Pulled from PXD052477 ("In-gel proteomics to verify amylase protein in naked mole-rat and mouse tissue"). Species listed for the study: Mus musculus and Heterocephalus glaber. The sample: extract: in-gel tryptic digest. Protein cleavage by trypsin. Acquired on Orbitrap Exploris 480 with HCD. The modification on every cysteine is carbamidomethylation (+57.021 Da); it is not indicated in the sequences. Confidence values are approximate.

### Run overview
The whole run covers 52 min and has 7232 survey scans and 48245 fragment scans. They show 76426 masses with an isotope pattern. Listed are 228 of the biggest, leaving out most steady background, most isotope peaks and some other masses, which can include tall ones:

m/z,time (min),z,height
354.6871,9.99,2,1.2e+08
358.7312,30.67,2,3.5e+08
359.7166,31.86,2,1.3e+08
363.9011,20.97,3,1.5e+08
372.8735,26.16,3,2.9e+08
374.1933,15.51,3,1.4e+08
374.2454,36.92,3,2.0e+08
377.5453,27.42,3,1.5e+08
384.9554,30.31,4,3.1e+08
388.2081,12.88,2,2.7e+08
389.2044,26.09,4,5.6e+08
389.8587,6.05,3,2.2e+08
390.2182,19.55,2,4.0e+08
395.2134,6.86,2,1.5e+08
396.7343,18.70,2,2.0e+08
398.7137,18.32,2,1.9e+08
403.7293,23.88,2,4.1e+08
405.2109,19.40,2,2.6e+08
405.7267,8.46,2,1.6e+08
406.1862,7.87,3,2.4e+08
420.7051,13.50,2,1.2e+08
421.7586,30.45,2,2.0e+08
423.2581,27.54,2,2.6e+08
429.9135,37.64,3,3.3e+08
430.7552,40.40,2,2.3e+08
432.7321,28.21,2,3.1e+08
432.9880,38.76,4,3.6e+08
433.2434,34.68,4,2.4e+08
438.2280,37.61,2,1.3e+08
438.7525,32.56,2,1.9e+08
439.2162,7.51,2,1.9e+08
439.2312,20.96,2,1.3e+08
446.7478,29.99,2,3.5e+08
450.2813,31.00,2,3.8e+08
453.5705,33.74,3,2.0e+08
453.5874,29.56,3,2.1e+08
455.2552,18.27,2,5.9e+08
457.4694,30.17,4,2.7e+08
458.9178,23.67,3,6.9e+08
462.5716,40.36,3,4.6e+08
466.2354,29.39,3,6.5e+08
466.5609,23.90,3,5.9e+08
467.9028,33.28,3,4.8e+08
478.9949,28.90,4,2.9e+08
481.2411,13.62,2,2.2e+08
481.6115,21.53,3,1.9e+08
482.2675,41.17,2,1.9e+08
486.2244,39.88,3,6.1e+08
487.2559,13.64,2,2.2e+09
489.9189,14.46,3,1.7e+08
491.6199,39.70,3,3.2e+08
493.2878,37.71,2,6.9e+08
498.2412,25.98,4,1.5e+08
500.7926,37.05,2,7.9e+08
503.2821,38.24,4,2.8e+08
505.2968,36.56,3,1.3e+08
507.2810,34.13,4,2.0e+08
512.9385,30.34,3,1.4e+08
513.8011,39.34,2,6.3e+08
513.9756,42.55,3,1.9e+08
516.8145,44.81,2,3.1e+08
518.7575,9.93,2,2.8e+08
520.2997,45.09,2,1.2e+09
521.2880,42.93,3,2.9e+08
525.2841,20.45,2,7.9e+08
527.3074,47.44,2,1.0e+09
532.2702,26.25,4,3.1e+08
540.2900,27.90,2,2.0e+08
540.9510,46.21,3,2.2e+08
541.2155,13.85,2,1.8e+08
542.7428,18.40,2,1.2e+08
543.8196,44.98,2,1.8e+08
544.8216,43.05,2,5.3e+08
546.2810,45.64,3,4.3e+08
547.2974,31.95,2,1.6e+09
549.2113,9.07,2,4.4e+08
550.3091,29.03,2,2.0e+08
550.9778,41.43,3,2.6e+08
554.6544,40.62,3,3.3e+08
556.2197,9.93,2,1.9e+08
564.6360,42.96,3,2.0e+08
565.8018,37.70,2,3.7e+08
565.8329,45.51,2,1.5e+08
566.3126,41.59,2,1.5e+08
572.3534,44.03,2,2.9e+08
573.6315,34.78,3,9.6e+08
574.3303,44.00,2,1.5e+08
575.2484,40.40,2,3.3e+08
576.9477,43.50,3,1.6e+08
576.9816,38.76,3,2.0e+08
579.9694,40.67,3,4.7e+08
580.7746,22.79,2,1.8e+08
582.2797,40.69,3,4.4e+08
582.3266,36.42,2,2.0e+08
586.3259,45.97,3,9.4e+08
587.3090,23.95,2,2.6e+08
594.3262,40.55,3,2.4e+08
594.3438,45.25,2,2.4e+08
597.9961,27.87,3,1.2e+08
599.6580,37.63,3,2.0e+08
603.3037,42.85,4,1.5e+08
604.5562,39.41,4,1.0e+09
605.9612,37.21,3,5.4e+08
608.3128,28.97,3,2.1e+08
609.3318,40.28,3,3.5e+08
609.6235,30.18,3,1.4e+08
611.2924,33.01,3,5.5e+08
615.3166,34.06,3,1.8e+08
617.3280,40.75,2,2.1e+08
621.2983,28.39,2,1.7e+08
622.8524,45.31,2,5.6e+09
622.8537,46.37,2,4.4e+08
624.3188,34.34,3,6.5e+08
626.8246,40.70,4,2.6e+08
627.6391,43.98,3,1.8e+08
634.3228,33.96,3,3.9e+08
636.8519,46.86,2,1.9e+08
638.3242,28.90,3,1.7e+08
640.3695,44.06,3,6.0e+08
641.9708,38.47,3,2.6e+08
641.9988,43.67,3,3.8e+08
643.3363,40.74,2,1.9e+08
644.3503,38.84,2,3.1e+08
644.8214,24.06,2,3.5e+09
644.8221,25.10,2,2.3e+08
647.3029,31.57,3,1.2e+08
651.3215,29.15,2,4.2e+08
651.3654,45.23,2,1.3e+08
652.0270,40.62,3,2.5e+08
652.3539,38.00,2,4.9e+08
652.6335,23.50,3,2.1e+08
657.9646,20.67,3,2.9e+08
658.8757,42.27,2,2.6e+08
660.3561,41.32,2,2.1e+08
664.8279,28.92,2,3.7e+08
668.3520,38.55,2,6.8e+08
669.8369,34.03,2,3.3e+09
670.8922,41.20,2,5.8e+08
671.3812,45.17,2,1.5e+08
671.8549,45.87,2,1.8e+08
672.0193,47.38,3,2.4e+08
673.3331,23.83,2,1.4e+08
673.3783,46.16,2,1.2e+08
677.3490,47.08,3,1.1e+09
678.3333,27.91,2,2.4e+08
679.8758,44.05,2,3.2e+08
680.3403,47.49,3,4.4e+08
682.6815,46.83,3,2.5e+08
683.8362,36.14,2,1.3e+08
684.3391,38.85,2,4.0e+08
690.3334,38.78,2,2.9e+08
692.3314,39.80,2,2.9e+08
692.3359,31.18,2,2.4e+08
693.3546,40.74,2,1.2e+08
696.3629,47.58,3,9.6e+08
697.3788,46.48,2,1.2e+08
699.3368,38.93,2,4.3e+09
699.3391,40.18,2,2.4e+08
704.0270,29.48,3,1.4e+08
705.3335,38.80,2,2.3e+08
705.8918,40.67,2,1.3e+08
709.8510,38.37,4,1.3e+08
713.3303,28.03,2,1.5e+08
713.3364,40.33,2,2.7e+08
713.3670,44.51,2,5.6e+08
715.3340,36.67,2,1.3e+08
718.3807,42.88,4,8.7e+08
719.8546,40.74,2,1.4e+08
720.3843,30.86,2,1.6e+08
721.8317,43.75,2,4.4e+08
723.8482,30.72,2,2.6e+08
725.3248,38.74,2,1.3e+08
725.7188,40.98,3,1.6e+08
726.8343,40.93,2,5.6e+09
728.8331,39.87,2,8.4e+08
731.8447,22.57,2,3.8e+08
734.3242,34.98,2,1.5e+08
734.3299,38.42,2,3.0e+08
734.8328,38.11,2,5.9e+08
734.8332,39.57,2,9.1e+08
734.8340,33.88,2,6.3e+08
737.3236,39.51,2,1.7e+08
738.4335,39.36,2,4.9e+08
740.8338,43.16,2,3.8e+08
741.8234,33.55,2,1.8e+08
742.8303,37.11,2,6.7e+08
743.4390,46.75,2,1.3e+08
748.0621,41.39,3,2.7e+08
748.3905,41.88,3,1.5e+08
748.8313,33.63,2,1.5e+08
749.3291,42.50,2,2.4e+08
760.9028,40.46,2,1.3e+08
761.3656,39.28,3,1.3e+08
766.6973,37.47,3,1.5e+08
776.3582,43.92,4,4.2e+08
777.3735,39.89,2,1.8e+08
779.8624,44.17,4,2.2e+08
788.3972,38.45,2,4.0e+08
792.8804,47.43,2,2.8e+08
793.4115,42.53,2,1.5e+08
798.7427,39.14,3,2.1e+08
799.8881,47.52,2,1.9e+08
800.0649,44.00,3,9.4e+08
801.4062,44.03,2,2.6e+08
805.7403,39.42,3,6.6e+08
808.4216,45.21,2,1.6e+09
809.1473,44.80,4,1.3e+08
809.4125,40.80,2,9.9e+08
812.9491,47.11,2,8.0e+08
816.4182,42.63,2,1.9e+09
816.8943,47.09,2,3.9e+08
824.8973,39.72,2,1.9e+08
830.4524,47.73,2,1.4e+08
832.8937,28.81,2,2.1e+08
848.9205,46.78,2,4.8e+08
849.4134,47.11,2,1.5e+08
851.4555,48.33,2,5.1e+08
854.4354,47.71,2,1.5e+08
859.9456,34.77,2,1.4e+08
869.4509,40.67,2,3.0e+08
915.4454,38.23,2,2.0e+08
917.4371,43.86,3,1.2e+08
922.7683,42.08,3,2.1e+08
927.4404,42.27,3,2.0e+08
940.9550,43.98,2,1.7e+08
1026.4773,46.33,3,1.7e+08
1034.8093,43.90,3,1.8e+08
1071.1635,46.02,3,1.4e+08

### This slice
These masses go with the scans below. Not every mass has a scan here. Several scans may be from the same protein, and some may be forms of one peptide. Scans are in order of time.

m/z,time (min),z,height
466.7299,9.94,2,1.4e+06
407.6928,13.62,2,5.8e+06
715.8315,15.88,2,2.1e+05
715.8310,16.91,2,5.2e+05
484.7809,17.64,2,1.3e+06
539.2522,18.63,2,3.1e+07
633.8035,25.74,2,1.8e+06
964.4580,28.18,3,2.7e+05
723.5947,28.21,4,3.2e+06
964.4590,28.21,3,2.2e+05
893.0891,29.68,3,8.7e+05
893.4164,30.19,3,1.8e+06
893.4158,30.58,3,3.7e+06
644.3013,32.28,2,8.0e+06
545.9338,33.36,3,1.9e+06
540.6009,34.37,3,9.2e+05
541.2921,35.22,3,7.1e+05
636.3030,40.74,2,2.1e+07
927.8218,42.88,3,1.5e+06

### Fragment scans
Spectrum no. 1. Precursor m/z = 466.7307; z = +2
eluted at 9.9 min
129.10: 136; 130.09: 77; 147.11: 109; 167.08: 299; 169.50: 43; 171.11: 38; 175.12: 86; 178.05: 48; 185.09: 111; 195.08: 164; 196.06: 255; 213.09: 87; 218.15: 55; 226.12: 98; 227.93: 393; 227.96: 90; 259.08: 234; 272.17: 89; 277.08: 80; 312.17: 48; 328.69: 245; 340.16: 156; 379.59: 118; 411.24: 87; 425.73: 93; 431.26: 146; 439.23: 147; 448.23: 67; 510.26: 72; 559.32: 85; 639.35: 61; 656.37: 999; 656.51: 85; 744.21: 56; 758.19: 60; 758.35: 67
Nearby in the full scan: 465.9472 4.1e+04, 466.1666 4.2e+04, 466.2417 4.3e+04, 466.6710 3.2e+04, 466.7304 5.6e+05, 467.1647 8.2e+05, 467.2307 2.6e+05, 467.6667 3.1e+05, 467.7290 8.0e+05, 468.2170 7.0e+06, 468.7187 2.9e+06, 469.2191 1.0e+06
Ion assignments: {"147.11": "y1 +K", "218.15": "y2 +A", "431.26": "y4 +NV", "559.32": "y5 +Q", "656.37": "y6 +P", "328.69": "y6^2", "277.08": "b2 +EM(ox)", "129.10": "y1-H2O", "130.09": "y1-NH3", "639.35": "y6-NH3", "213.09": "b2-CH4SO", "259.08": "b2-H2O", "171.11": "internal VA", "226.12": "internal PQ", "340.16": "internal PQN", "439.23": "internal PQNV"}
Call: EM(ox)PQNVAK
Conf.: 0.99

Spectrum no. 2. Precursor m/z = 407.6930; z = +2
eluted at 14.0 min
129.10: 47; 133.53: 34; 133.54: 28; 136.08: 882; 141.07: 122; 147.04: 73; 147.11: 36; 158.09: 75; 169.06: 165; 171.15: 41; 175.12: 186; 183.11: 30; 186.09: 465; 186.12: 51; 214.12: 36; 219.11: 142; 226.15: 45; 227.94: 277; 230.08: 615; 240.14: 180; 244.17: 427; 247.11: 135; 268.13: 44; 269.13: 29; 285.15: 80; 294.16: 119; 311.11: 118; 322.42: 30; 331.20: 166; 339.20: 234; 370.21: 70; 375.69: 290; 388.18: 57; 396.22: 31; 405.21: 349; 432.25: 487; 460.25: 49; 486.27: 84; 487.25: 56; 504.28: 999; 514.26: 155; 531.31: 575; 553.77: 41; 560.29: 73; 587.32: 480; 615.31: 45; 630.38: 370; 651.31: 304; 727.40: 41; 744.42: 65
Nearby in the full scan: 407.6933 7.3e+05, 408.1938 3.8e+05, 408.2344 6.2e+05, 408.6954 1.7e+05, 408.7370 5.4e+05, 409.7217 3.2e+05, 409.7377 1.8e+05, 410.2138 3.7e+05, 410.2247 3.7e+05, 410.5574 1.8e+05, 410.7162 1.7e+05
Ion assignments: nothing assigned
Call: unknown

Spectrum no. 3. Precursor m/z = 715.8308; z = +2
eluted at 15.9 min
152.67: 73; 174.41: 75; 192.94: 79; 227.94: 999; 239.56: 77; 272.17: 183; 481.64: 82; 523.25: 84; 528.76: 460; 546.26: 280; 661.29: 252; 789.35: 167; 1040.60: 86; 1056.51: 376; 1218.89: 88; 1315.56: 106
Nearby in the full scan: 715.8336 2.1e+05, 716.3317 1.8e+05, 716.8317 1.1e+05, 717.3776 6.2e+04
Ion assignments: {"546.26": "y5", "661.29": "y6 +N(deam)", "789.35": "y7 +Q", "1056.51": "y10 +PGL", "528.76": "y10^2"}
Call: ETGSPGLQN(deam)GEGQR
Conf.: 0.90

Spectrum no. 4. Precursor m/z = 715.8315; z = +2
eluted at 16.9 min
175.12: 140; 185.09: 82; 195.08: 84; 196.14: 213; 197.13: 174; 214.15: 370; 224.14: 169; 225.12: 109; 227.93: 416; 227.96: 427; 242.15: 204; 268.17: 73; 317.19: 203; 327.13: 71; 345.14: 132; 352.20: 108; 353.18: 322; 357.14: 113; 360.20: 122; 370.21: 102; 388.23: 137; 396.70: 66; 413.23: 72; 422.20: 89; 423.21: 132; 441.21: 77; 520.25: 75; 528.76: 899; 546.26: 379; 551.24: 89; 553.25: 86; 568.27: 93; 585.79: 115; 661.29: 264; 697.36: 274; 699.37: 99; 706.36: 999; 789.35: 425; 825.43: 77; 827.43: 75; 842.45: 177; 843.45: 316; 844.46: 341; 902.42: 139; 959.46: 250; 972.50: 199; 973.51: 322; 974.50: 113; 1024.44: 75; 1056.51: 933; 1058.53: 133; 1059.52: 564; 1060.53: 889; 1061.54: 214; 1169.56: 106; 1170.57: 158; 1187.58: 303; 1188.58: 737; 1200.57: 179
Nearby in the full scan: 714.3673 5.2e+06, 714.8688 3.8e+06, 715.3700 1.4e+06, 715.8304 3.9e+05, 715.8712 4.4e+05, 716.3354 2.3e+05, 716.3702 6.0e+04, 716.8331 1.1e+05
Same precursor as scan 3. The peaks in common include scan 3's y5, y6, y7, y10 and y10^2.
Ion assignments: {"175.12": "y1 +R", "360.20": "y3 +GQ", "546.26": "y5 +GE", "661.29": "y6 +N(deam)", "789.35": "y7 +Q", "902.42": "y8 +L", "959.46": "y9 +G", "1056.51": "y10 +P", "528.76": "y10^2", "1200.57": "y12 +GS", "520.25": "y10-NH3^2", "357.14": "b4-H2O", "268.17": "internal PGL", "568.27": "internal PGLQN(deam)G"}
Call: ETGSPGLQN(deam)GEGQR
Conf.: 0.99

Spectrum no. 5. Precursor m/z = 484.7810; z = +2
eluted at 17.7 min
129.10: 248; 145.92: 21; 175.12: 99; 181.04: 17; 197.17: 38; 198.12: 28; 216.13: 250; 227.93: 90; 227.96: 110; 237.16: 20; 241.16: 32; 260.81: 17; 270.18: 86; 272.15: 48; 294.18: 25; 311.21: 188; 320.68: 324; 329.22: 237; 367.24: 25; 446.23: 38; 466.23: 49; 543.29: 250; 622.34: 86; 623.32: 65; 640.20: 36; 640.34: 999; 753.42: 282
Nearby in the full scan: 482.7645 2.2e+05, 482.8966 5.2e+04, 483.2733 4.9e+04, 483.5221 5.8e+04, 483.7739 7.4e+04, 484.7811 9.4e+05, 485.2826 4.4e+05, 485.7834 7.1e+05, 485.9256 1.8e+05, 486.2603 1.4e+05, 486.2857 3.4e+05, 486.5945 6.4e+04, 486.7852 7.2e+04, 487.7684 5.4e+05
Ion assignments: {"175.12": "y1 +R", "543.29": "y5", "272.15": "y5^2", "640.34": "y6 +P", "320.68": "y6^2", "753.42": "y7 +L", "216.13": "b2 +SK", "329.22": "b3 +L", "622.34": "y6-H2O", "623.32": "y6-NH3", "198.12": "b2-H2O", "311.21": "b3-H2O", "466.23": "internal PPGVD"}
Call: SKLPPGVDR
Conf.: 0.99

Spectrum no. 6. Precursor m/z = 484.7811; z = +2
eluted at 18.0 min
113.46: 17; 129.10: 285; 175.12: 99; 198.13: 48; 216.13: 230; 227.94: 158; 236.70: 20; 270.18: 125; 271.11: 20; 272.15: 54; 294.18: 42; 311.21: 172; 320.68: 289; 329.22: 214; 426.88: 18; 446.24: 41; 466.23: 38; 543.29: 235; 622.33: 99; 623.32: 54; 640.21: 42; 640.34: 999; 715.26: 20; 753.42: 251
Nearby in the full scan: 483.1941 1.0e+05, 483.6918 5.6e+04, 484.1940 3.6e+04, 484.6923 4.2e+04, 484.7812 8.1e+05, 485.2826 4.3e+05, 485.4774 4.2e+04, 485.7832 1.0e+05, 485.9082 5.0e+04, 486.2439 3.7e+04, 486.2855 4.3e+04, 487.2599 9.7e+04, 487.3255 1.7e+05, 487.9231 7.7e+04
Same precursor as scan 5 and at about the same time. Shared peaks include scan 5's b2, b3, y1, y5, y5^2, y6, y6^2 and y7.
Ion assignments: {"175.12": "y1 +R", "446.24": "y4 +GVD", "543.29": "y5 +P", "272.15": "y5^2", "640.34": "y6 +P", "320.68": "y6^2", "753.42": "y7 +L", "216.13": "b2 +SK", "329.22": "b3 +L", "622.33": "y6-H2O", "623.32": "y6-NH3", "198.13": "b2-H2O", "311.21": "b3-H2O", "466.23": "internal PPGVD"}
Call: SKLPPGVDR
Conf.: 0.99

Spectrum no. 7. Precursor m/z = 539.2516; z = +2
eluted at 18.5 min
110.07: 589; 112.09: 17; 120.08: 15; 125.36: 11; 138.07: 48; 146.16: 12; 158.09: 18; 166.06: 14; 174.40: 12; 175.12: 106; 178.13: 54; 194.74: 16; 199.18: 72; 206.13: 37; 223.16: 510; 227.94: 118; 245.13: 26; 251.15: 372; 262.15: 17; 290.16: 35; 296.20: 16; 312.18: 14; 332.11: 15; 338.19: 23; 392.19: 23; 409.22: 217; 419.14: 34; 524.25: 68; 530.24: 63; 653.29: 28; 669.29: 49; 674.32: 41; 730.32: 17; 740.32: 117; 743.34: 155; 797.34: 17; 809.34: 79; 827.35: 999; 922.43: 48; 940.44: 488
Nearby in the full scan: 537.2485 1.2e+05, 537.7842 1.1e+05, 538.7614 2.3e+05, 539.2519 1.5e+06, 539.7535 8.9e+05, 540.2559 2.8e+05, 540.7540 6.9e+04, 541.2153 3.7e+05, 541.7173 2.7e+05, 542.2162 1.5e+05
Ion assignments: {"175.12": "y1 +R", "262.15": "y2 +S", "409.22": "y3 +F", "524.25": "y4 +D", "653.29": "y5 +E", "740.32": "y6 +S", "827.35": "y7 +S", "940.44": "y8 +L", "251.15": "b2 +HL", "338.19": "b3 +S", "669.29": "b6 +SED", "158.09": "y1-NH3", "245.13": "y2-NH3", "392.19": "y3-NH3", "809.34": "y7-H2O", "922.43": "y8-H2O", "223.16": "a2", "530.24": "prec-H2O^2", "332.11": "internal SED", "419.14": "internal SSED", "110.07": "imm H", "112.09": "imm R-NH3", "120.08": "imm F"}
Call: HLSSEDFSR
Conf.: 0.99

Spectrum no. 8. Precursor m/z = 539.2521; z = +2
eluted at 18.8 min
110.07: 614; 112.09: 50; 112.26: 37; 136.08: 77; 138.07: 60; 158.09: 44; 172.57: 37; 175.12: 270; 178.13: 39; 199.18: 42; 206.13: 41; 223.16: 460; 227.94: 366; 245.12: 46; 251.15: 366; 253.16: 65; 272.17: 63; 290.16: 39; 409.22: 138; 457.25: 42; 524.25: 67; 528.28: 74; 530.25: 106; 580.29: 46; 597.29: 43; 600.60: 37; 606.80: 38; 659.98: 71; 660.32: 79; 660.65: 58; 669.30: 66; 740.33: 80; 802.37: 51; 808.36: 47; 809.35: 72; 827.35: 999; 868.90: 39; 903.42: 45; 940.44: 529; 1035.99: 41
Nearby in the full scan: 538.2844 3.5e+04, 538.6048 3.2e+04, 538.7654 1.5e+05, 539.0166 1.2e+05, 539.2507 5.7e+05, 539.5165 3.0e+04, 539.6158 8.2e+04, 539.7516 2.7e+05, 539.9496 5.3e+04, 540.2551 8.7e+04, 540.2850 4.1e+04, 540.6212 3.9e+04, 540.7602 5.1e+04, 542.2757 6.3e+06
The same precursor as scan 7 and at about the same time. Recurring here: scan 7's b2, y1, y3, y4, y7 and y8.
Ion assignments: {"175.12": "y1 +R", "409.22": "y3 +FS", "524.25": "y4 +D", "827.35": "y7 +SSE", "940.44": "y8 +L", "251.15": "b2 +HL", "158.09": "y1-NH3", "245.12": "y2-NH3", "809.35": "y7-H2O", "223.16": "a2", "530.25": "prec-H2O^2", "110.07": "imm H", "112.09": "imm R-NH3"}
Call: HLSSEDFSR
Conf.: 0.99

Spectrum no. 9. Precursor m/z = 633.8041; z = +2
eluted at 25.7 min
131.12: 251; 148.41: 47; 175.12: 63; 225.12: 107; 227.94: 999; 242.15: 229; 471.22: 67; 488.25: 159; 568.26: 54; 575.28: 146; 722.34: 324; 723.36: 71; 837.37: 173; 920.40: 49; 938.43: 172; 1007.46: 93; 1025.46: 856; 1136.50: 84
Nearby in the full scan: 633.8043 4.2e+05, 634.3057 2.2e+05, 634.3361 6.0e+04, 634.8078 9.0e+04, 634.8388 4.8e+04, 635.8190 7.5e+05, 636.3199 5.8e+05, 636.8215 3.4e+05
Ion assignments: {"175.12": "y1 +R", "488.25": "y4 +PSE", "575.28": "y5 +S", "722.34": "y6 +F", "837.37": "y7 +D", "938.43": "y8 +T", "1025.46": "y9 +S", "242.15": "b2 +LQ", "471.22": "y4-NH3", "920.40": "y8-H2O", "1007.46": "y9-H2O", "1136.50": "y10-NH3", "568.26": "y10-H2O^2", "225.12": "b2-NH3"}
Call: LQSTDFSPSER
Conf.: 0.99

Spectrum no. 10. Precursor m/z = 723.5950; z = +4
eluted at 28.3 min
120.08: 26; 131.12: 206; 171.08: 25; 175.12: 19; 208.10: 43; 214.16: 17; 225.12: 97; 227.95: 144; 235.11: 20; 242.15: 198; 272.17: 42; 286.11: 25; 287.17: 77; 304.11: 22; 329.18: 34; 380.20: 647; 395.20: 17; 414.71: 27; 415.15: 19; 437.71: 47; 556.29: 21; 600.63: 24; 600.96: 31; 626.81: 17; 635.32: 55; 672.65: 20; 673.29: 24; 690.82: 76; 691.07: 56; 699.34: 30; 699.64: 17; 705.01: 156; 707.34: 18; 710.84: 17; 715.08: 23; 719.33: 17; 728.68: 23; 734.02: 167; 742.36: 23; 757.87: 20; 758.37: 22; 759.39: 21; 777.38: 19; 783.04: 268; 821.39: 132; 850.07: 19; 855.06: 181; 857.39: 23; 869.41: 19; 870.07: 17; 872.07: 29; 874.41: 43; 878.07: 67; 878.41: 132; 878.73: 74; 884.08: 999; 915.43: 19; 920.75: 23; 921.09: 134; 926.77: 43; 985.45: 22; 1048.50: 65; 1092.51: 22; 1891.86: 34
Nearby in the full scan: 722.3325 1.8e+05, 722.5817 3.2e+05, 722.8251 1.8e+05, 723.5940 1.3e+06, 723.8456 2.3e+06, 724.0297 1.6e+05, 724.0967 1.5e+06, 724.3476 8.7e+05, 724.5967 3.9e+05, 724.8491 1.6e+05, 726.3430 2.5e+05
Ion assignments: {"175.12": "y1 +R", "287.17": "y5^2", "759.39": "y7 +GE", "380.20": "y7^2", "874.41": "y8 +N(deam)", "437.71": "y8^2", "635.32": "y12^2", "707.34": "y14^2 +GS", "757.87": "y15^2 +T", "600.63": "y17^3 +RE", "672.65": "y19^3 +SE", "705.01": "y20^3 +P", "734.02": "y21^3 +S", "783.04": "y22^3 +F", "821.39": "y23^3 +D", "855.06": "y24^3 +T", "884.08": "y25^3 +S", "926.77": "y26^3 +Q", "242.15": "b2 +LQ", "329.18": "b3 +S", "556.29": "y5-NH3", "742.36": "y7-NH3", "857.39": "y8-NH3", "985.45": "y9-NH3", "626.81": "y12-NH3^2", "1048.50": "y20-NH3^2", "225.12": "b2-NH3", "214.16": "a2", "719.33": "prec-NH3^4", "235.11": "internal FS", "286.11": "internal STD-H2O", "304.11": "internal STD", "120.08": "imm F", "600.96": "y17^3 13C", "758.37": "y15^2 13C"}
Call: LQSTDFSPSERETGSPGLQN(deam)GEGQRGR
Conf.: 0.99

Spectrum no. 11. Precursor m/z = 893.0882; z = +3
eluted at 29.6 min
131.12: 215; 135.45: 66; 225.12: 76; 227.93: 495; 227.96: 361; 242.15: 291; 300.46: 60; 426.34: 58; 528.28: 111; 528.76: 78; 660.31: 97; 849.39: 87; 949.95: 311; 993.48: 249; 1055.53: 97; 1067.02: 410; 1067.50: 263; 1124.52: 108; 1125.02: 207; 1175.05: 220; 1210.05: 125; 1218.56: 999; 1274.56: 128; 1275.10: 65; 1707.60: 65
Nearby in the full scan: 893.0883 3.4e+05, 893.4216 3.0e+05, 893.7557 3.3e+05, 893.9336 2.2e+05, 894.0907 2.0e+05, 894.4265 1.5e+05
Against scan 10, this peptide measures about 214.11 Da lighter. The peaks in common include scan 10's b2. Moved by the same mass, divided by the ion's charge: scan 10's y8 to 660.31 (y6 here), y12^2 to 528.28 (y10^2 here).
Ion assignments: {"660.31": "y6", "1055.53": "y10", "528.28": "y10^2", "949.95": "y18^2", "993.48": "y19^2 +S", "1067.02": "y20^2 +F", "1124.52": "y21^2 +D", "1175.05": "y22^2 +T", "1218.56": "y23^2 +S", "242.15": "b2 +LQ", "849.39": "y16-NH3^2", "1210.05": "y23-NH3^2", "225.12": "b2-NH3", "1125.02": "y21^2 13C"}
Call: LQSTDFSPSERETGSPGLQNGEGQR
Conf.: 0.90

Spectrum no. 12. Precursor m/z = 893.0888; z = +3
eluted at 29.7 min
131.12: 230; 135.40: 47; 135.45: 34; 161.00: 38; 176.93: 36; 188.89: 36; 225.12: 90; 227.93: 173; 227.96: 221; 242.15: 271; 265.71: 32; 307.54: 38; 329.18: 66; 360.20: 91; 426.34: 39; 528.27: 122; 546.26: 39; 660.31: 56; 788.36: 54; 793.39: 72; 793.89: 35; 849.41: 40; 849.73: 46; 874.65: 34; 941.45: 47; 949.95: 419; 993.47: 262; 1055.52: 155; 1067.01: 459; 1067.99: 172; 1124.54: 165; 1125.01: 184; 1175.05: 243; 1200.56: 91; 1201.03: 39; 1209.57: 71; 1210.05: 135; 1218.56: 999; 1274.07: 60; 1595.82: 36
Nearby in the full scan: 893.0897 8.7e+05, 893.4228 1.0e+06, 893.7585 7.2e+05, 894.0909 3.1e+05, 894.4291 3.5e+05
Same precursor as scan 11 and at about the same time. Shared peaks include that scan's y6, y10, y10^2, y18^2, y19^2, y20^2, y22^2 and y23^2.
Ion assignments: {"360.20": "y3 +GQR", "546.26": "y5 +GE", "660.31": "y6 +N", "788.36": "y7 +Q", "1055.52": "y10 +PGL", "528.27": "y10^2", "793.39": "y15^2", "949.95": "y18^2 +PSE", "993.47": "y19^2 +S", "1067.01": "y20^2 +F", "1175.05": "y22^2 +TD", "1218.56": "y23^2 +S", "242.15": "b2 +LQ", "329.18": "b3 +S", "941.45": "y9-NH3", "1210.05": "y23-NH3^2", "1274.07": "y24-NH3^2", "225.12": "b2-NH3"}
Call: LQSTDFSPSERETGSPGLQNGEGQR
Conf.: 0.99

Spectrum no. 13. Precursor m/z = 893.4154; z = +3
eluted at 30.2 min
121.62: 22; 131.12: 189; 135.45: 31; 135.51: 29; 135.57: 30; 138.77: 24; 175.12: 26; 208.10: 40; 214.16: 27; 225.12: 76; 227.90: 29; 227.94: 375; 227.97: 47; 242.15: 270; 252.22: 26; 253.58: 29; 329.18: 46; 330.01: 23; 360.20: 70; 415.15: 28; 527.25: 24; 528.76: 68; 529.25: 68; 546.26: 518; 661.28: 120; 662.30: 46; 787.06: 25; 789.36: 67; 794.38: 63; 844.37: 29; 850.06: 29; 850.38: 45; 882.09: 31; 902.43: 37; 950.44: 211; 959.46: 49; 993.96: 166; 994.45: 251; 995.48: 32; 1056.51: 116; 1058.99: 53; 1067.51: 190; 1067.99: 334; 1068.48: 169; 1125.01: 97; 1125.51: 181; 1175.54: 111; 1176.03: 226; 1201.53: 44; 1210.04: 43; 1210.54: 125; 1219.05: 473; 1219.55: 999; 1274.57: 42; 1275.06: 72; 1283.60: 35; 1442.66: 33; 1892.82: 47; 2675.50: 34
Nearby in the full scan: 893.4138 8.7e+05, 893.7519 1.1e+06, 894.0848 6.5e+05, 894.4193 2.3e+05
Compared with scan 12, this peptide measures about 0.98 Da heavier. The peaks in common include that scan's b2, b3, y3 and y5. Moved by the same mass, divided by the ion's charge: that scan's y6 to 661.28, y7 to 789.36, y10 to 1056.51, y10^2 to 528.76, y18^2 to 950.44.
Ion assignments: {"175.12": "y1 +R", "360.20": "y3 +GQ", "546.26": "y5 +GE", "661.28": "y6 +N(deam)", "789.36": "y7 +Q", "902.43": "y8 +L", "959.46": "y9 +G", "1056.51": "y10 +P", "528.76": "y10^2", "950.44": "y18^2", "993.96": "y19^2 +S", "1067.51": "y20^2 +F", "1125.01": "y21^2 +D", "1175.54": "y22^2 +T", "1219.05": "y23^2 +S", "242.15": "b2 +LQ", "329.18": "b3 +S", "1283.60": "y13-H2O", "1058.99": "y20-NH3^2", "1210.04": "y23-H2O^2", "1210.54": "y23-NH3^2", "1274.57": "y24-NH3^2", "225.12": "b2-NH3", "527.25": "b5-H2O", "214.16": "a2", "1125.51": "y21^2 13C", "1176.03": "y22^2 13C", "1219.55": "y23^2 13C", "1275.06": "y24-NH3^2 13C"}
Call: LQSTDFSPSERETGSPGLQN(deam)GEGQR
Conf.: 0.99

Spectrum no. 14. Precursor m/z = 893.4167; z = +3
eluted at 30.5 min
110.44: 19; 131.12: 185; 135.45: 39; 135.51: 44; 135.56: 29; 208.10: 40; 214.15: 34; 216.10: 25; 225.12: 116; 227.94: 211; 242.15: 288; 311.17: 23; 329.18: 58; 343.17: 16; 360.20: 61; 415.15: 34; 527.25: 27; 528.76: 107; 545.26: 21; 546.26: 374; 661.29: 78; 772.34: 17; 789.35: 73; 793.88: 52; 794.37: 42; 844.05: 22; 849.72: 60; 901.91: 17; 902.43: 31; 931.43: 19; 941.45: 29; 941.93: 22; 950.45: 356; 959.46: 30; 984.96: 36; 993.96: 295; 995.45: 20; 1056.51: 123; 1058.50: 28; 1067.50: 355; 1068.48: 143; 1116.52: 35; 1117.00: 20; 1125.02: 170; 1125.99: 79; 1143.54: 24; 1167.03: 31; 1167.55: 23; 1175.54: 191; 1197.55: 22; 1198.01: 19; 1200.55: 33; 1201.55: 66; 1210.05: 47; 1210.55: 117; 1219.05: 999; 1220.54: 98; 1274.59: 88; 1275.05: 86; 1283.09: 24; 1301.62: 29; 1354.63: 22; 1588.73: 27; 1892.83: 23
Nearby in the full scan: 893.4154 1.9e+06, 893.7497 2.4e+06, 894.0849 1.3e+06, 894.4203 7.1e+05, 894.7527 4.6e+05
The same precursor as scan 13 and at about the same time. Shared peaks include that scan's y10, y10^2, y18^2, y19^2, y20^2, y21^2, y22^2 and y23^2.
Ion assignments: {"360.20": "y3 +GQR", "546.26": "y5 +GE", "661.29": "y6 +N(deam)", "789.35": "y7 +Q", "902.43": "y8 +L", "959.46": "y9 +G", "1056.51": "y10 +P", "528.76": "y10^2", "1143.54": "y11 +S", "1200.55": "y12 +G", "1301.62": "y13 +T", "793.88": "y15^2 +RE", "901.91": "y17^2 +SE", "950.45": "y18^2 +P", "993.96": "y19^2 +S", "1067.50": "y20^2 +F", "1125.02": "y21^2 +D", "1175.54": "y22^2 +T", "1219.05": "y23^2 +S", "1283.09": "y24^2 +Q", "242.15": "b2 +LQ", "329.18": "b3 +S", "545.26": "b5 +TD", "343.17": "y3-NH3", "941.45": "y9-H2O", "941.93": "y18-NH3^2", "984.96": "y19-H2O^2", "1167.03": "y22-NH3^2", "1210.05": "y23-H2O^2", "1210.55": "y23-NH3^2", "1274.59": "y24-NH3^2", "225.12": "b2-NH3", "311.17": "b3-H2O", "527.25": "b5-H2O", "1058.50": "b20-NH3^2", "214.15": "a2", "216.10": "internal QS"}
Call: LQSTDFSPSERETGSPGLQN(deam)GEGQR
Conf.: 0.99

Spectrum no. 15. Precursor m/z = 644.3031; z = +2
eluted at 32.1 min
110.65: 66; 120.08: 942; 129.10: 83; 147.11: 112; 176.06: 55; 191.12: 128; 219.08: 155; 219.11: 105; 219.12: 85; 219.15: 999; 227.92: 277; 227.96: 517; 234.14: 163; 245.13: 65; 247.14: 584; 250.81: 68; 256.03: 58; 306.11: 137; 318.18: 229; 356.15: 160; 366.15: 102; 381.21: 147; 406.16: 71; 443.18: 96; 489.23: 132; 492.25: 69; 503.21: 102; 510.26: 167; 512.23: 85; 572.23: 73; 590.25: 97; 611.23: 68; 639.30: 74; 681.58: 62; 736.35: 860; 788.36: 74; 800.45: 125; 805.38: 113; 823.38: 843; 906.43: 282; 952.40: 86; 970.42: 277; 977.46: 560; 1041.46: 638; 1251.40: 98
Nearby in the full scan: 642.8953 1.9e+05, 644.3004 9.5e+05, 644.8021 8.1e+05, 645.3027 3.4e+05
Ion assignments: {"147.11": "y1 +K", "234.14": "y2 +S", "381.21": "y3 +F", "510.26": "y4 +E", "639.30": "y5 +E", "736.35": "y6 +P", "823.38": "y7 +S", "970.42": "y8 +M(ox)", "1041.46": "y9 +A", "247.14": "b2 +VF", "318.18": "b3 +A", "129.10": "y1-H2O", "492.25": "y4-H2O", "805.38": "y7-H2O", "977.46": "y9-CH4SO", "219.15": "a2", "219.08": "internal AM(ox)", "306.11": "internal AM(ox)S", "356.15": "internal PEE", "366.15": "internal FAM(ox)", "406.16": "internal EEF", "443.18": "internal SPEE", "590.25": "internal PEEFS", "120.08": "imm F"}
Call: VFAM(ox)SPEEFSK
Conf.: 0.99

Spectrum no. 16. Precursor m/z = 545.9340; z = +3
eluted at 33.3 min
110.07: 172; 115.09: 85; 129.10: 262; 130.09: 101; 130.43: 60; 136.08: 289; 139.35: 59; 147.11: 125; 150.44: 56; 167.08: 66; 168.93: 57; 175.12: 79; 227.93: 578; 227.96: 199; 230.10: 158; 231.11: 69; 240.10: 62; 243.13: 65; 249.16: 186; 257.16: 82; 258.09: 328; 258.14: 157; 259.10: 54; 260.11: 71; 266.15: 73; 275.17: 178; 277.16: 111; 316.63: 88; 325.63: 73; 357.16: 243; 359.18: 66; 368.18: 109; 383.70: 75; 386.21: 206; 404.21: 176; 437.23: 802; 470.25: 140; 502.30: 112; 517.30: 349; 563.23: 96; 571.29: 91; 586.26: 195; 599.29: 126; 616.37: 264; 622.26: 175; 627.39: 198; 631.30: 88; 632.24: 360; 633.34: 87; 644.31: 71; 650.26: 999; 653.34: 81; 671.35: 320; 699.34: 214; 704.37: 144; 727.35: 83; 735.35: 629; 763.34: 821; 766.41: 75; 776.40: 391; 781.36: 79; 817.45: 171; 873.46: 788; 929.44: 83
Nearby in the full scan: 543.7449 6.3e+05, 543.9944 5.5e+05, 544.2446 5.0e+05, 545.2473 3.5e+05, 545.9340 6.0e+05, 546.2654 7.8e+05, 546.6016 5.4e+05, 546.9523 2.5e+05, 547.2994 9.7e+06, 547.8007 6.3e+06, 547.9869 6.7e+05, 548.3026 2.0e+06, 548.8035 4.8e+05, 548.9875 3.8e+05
Ion assignments: {"147.11": "y1 +K", "275.17": "y2 +Q", "404.21": "y3 +E", "517.30": "y4 +L", "616.37": "y5 +V", "776.40": "y6 +C", "873.46": "y7 +P", "437.23": "y7^2", "563.23": "b5", "650.26": "b6 +S", "325.63": "b6^2", "763.34": "b7 +L", "129.10": "y1-H2O", "130.09": "y1-NH3", "257.16": "y2-H2O", "258.14": "y2-NH3", "386.21": "y3-H2O", "586.26": "b6-CH4SO", "316.63": "b6-H2O^2", "699.34": "b7-CH4SO", "622.26": "a6", "735.35": "a7", "230.10": "internal PC-CO", "243.13": "internal LE", "258.09": "internal PC", "260.11": "internal CV", "357.16": "internal PCV", "470.25": "internal LPCV", "599.29": "internal PCVLE"}
Call: M(ox)DRGSSLPCVLEQK
Conf.: 0.99

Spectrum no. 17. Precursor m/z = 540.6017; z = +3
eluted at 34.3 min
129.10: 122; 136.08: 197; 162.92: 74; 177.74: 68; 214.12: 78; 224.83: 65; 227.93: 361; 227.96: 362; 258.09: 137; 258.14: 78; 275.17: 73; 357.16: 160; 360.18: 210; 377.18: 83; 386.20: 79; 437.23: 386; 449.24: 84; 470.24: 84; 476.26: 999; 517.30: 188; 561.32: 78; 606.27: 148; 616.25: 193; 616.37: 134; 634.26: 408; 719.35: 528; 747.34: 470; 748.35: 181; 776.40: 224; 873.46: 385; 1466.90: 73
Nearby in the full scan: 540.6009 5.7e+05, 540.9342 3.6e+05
Against scan 16, the neutral mass is about 16.00 Da lighter. Recurring here: scan 16's y2, y4, y5, y6, y7 and y7^2. Moved by the same mass: scan 16's b6 to 634.26, b7 to 747.34.
Ion assignments: {"275.17": "y2 +QK", "517.30": "y4 +LE", "616.37": "y5 +V", "776.40": "y6 +C", "873.46": "y7 +P", "437.23": "y7^2", "634.26": "b6", "747.34": "b7 +L", "129.10": "y1-H2O", "258.14": "y2-NH3", "386.20": "y3-H2O", "616.25": "b6-H2O", "606.27": "a6", "719.35": "a7", "357.16": "internal PCV"}
Call: MDRGSSLPCVLEQK
Conf.: 0.90

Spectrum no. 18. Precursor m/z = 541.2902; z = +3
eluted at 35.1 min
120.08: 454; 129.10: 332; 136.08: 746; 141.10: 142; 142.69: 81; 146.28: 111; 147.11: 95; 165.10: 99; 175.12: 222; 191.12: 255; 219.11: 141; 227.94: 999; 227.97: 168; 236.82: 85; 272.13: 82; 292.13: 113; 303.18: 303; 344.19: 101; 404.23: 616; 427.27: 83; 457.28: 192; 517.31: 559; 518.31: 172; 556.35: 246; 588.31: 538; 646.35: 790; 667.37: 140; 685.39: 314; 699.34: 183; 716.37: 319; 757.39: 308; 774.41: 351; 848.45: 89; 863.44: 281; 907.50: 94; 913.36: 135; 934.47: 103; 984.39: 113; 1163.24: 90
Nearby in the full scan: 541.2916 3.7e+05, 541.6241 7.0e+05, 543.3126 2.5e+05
Ion assignments: {"175.12": "y1 +R", "303.18": "y3 +GA", "404.23": "y4 +T", "517.31": "y5 +L", "646.35": "y6 +E", "774.41": "y7 +Q", "344.19": "b4", "457.28": "b5 +L", "556.35": "b6 +V", "685.39": "b7 +E", "848.45": "b8 +Y", "757.39": "y7-NH3", "292.13": "internal YQ", "136.08": "imm Y"}
Call: GGKTLVEYQELTGAR
Conf.: 0.99
Probably mixed in: FAFQAEVNR (2+), giving b2 219.11, y5 588.31, y6 716.37, y7 863.44, y8 934.47

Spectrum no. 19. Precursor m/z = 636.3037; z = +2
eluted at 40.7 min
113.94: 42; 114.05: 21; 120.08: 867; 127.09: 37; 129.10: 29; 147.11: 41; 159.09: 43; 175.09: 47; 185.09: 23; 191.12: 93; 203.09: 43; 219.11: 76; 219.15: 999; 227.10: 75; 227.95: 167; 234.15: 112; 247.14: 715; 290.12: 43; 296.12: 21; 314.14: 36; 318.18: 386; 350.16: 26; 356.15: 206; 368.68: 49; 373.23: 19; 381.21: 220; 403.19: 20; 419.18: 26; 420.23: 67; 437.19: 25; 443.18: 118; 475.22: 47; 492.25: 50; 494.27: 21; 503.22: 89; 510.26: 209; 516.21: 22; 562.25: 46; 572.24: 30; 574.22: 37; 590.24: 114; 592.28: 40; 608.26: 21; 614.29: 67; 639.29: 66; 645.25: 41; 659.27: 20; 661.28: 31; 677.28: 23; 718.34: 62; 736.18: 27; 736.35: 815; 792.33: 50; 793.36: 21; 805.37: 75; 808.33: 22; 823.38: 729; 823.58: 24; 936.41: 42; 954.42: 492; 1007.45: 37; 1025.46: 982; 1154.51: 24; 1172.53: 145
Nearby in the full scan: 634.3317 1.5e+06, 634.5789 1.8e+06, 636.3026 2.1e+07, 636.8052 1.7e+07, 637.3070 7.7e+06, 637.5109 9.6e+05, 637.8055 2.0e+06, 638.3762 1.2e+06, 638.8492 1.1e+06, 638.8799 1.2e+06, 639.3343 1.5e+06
Against scan 15, this peptide measures about 16.00 Da lighter. The peaks in common include scan 15's b3, y1, y2, y3, y4, y5, y6 and y7. Moved by the same mass: scan 15's y8 to 954.42, y9 to 1025.46.
Ion assignments: {"147.11": "y1 +K", "234.15": "y2 +S", "381.21": "y3 +F", "510.26": "y4 +E", "639.29": "y5 +E", "736.35": "y6 +P", "368.68": "y6^2", "823.38": "y7 +S", "954.42": "y8 +M", "1025.46": "y9 +A", "1172.53": "y10 +F", "247.14": "b2 +VF", "318.18": "b3 +A", "129.10": "y1-H2O", "492.25": "y4-H2O", "718.34": "y6-H2O", "805.37": "y7-H2O", "403.19": "y7-H2O^2", "936.41": "y8-H2O", "1007.45": "y9-H2O", "1154.51": "y10-H2O", "219.15": "a2", "175.09": "internal AM-CO", "185.09": "internal SP", "191.12": "internal FA-CO", "203.09": "internal AM", "219.11": "internal FA", "227.10": "internal PE", "290.12": "internal AMS", "296.12": "internal SPE-H2O", "314.14": "internal SPE", "350.16": "internal FAM", "356.15": "internal PEE", "437.19": "internal FAMS", "443.18": "internal SPEE", "503.22": "internal PEEF", "590.24": "internal PEEFS", "120.08": "imm F"}
Call: VFAMSPEEFSK
Conf.: 0.99

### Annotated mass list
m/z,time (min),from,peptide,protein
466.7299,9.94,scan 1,EM(ox)PQNVAK,Nova1
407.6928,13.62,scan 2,unknown,-
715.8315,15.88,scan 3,ETGSPGLQN(deam)GEGQR,Dmtn
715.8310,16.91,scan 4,ETGSPGLQN(deam)GEGQR,Dmtn
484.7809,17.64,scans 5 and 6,SKLPPGVDR,Dmtn
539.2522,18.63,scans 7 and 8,HLSSEDFSR,Dmtn
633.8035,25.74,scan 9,LQSTDFSPSER,Dmtn
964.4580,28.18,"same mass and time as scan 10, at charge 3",LQSTDFSPSERETGSPGLQN(deam)GEGQRGR,Dmtn
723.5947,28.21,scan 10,LQSTDFSPSERETGSPGLQN(deam)GEGQRGR,Dmtn
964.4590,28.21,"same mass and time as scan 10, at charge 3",LQSTDFSPSERETGSPGLQN(deam)GEGQRGR,Dmtn
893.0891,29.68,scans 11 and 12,LQSTDFSPSERETGSPGLQNGEGQR,Dmtn
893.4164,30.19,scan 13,LQSTDFSPSERETGSPGLQN(deam)GEGQR,Dmtn
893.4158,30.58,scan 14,LQSTDFSPSERETGSPGLQN(deam)GEGQR,Dmtn
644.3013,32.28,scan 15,VFAM(ox)SPEEFSK,Dmtn
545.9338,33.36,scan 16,M(ox)DRGSSLPCVLEQK,Dmtn
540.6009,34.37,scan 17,MDRGSSLPCVLEQK,Dmtn
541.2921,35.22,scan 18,GGKTLVEYQELTGAR,Nova1 (or a close relative)
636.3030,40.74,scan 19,VFAMSPEEFSK,Dmtn
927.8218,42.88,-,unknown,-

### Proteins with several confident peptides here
- Scans 1 and 18: 2 peptides of RNA-binding protein Nova-1 (Nova1, Q9JKN6, Mus musculus). These scans cover residues 122-129 and 440-454 of its 507 residues. 1 of the peptides could also come from a close relative.
- Scans 3, 4, 5, 6, 7, 8, 9, 10, 11, 12, 13, 14, 15, 16, 17 and 19: 8 peptides of Dematin (Dmtn, A0AAX6PCB6, Heterocephalus glaber). These scans cover residues 301-341, 356-364 and 370-389 of its 405 residues.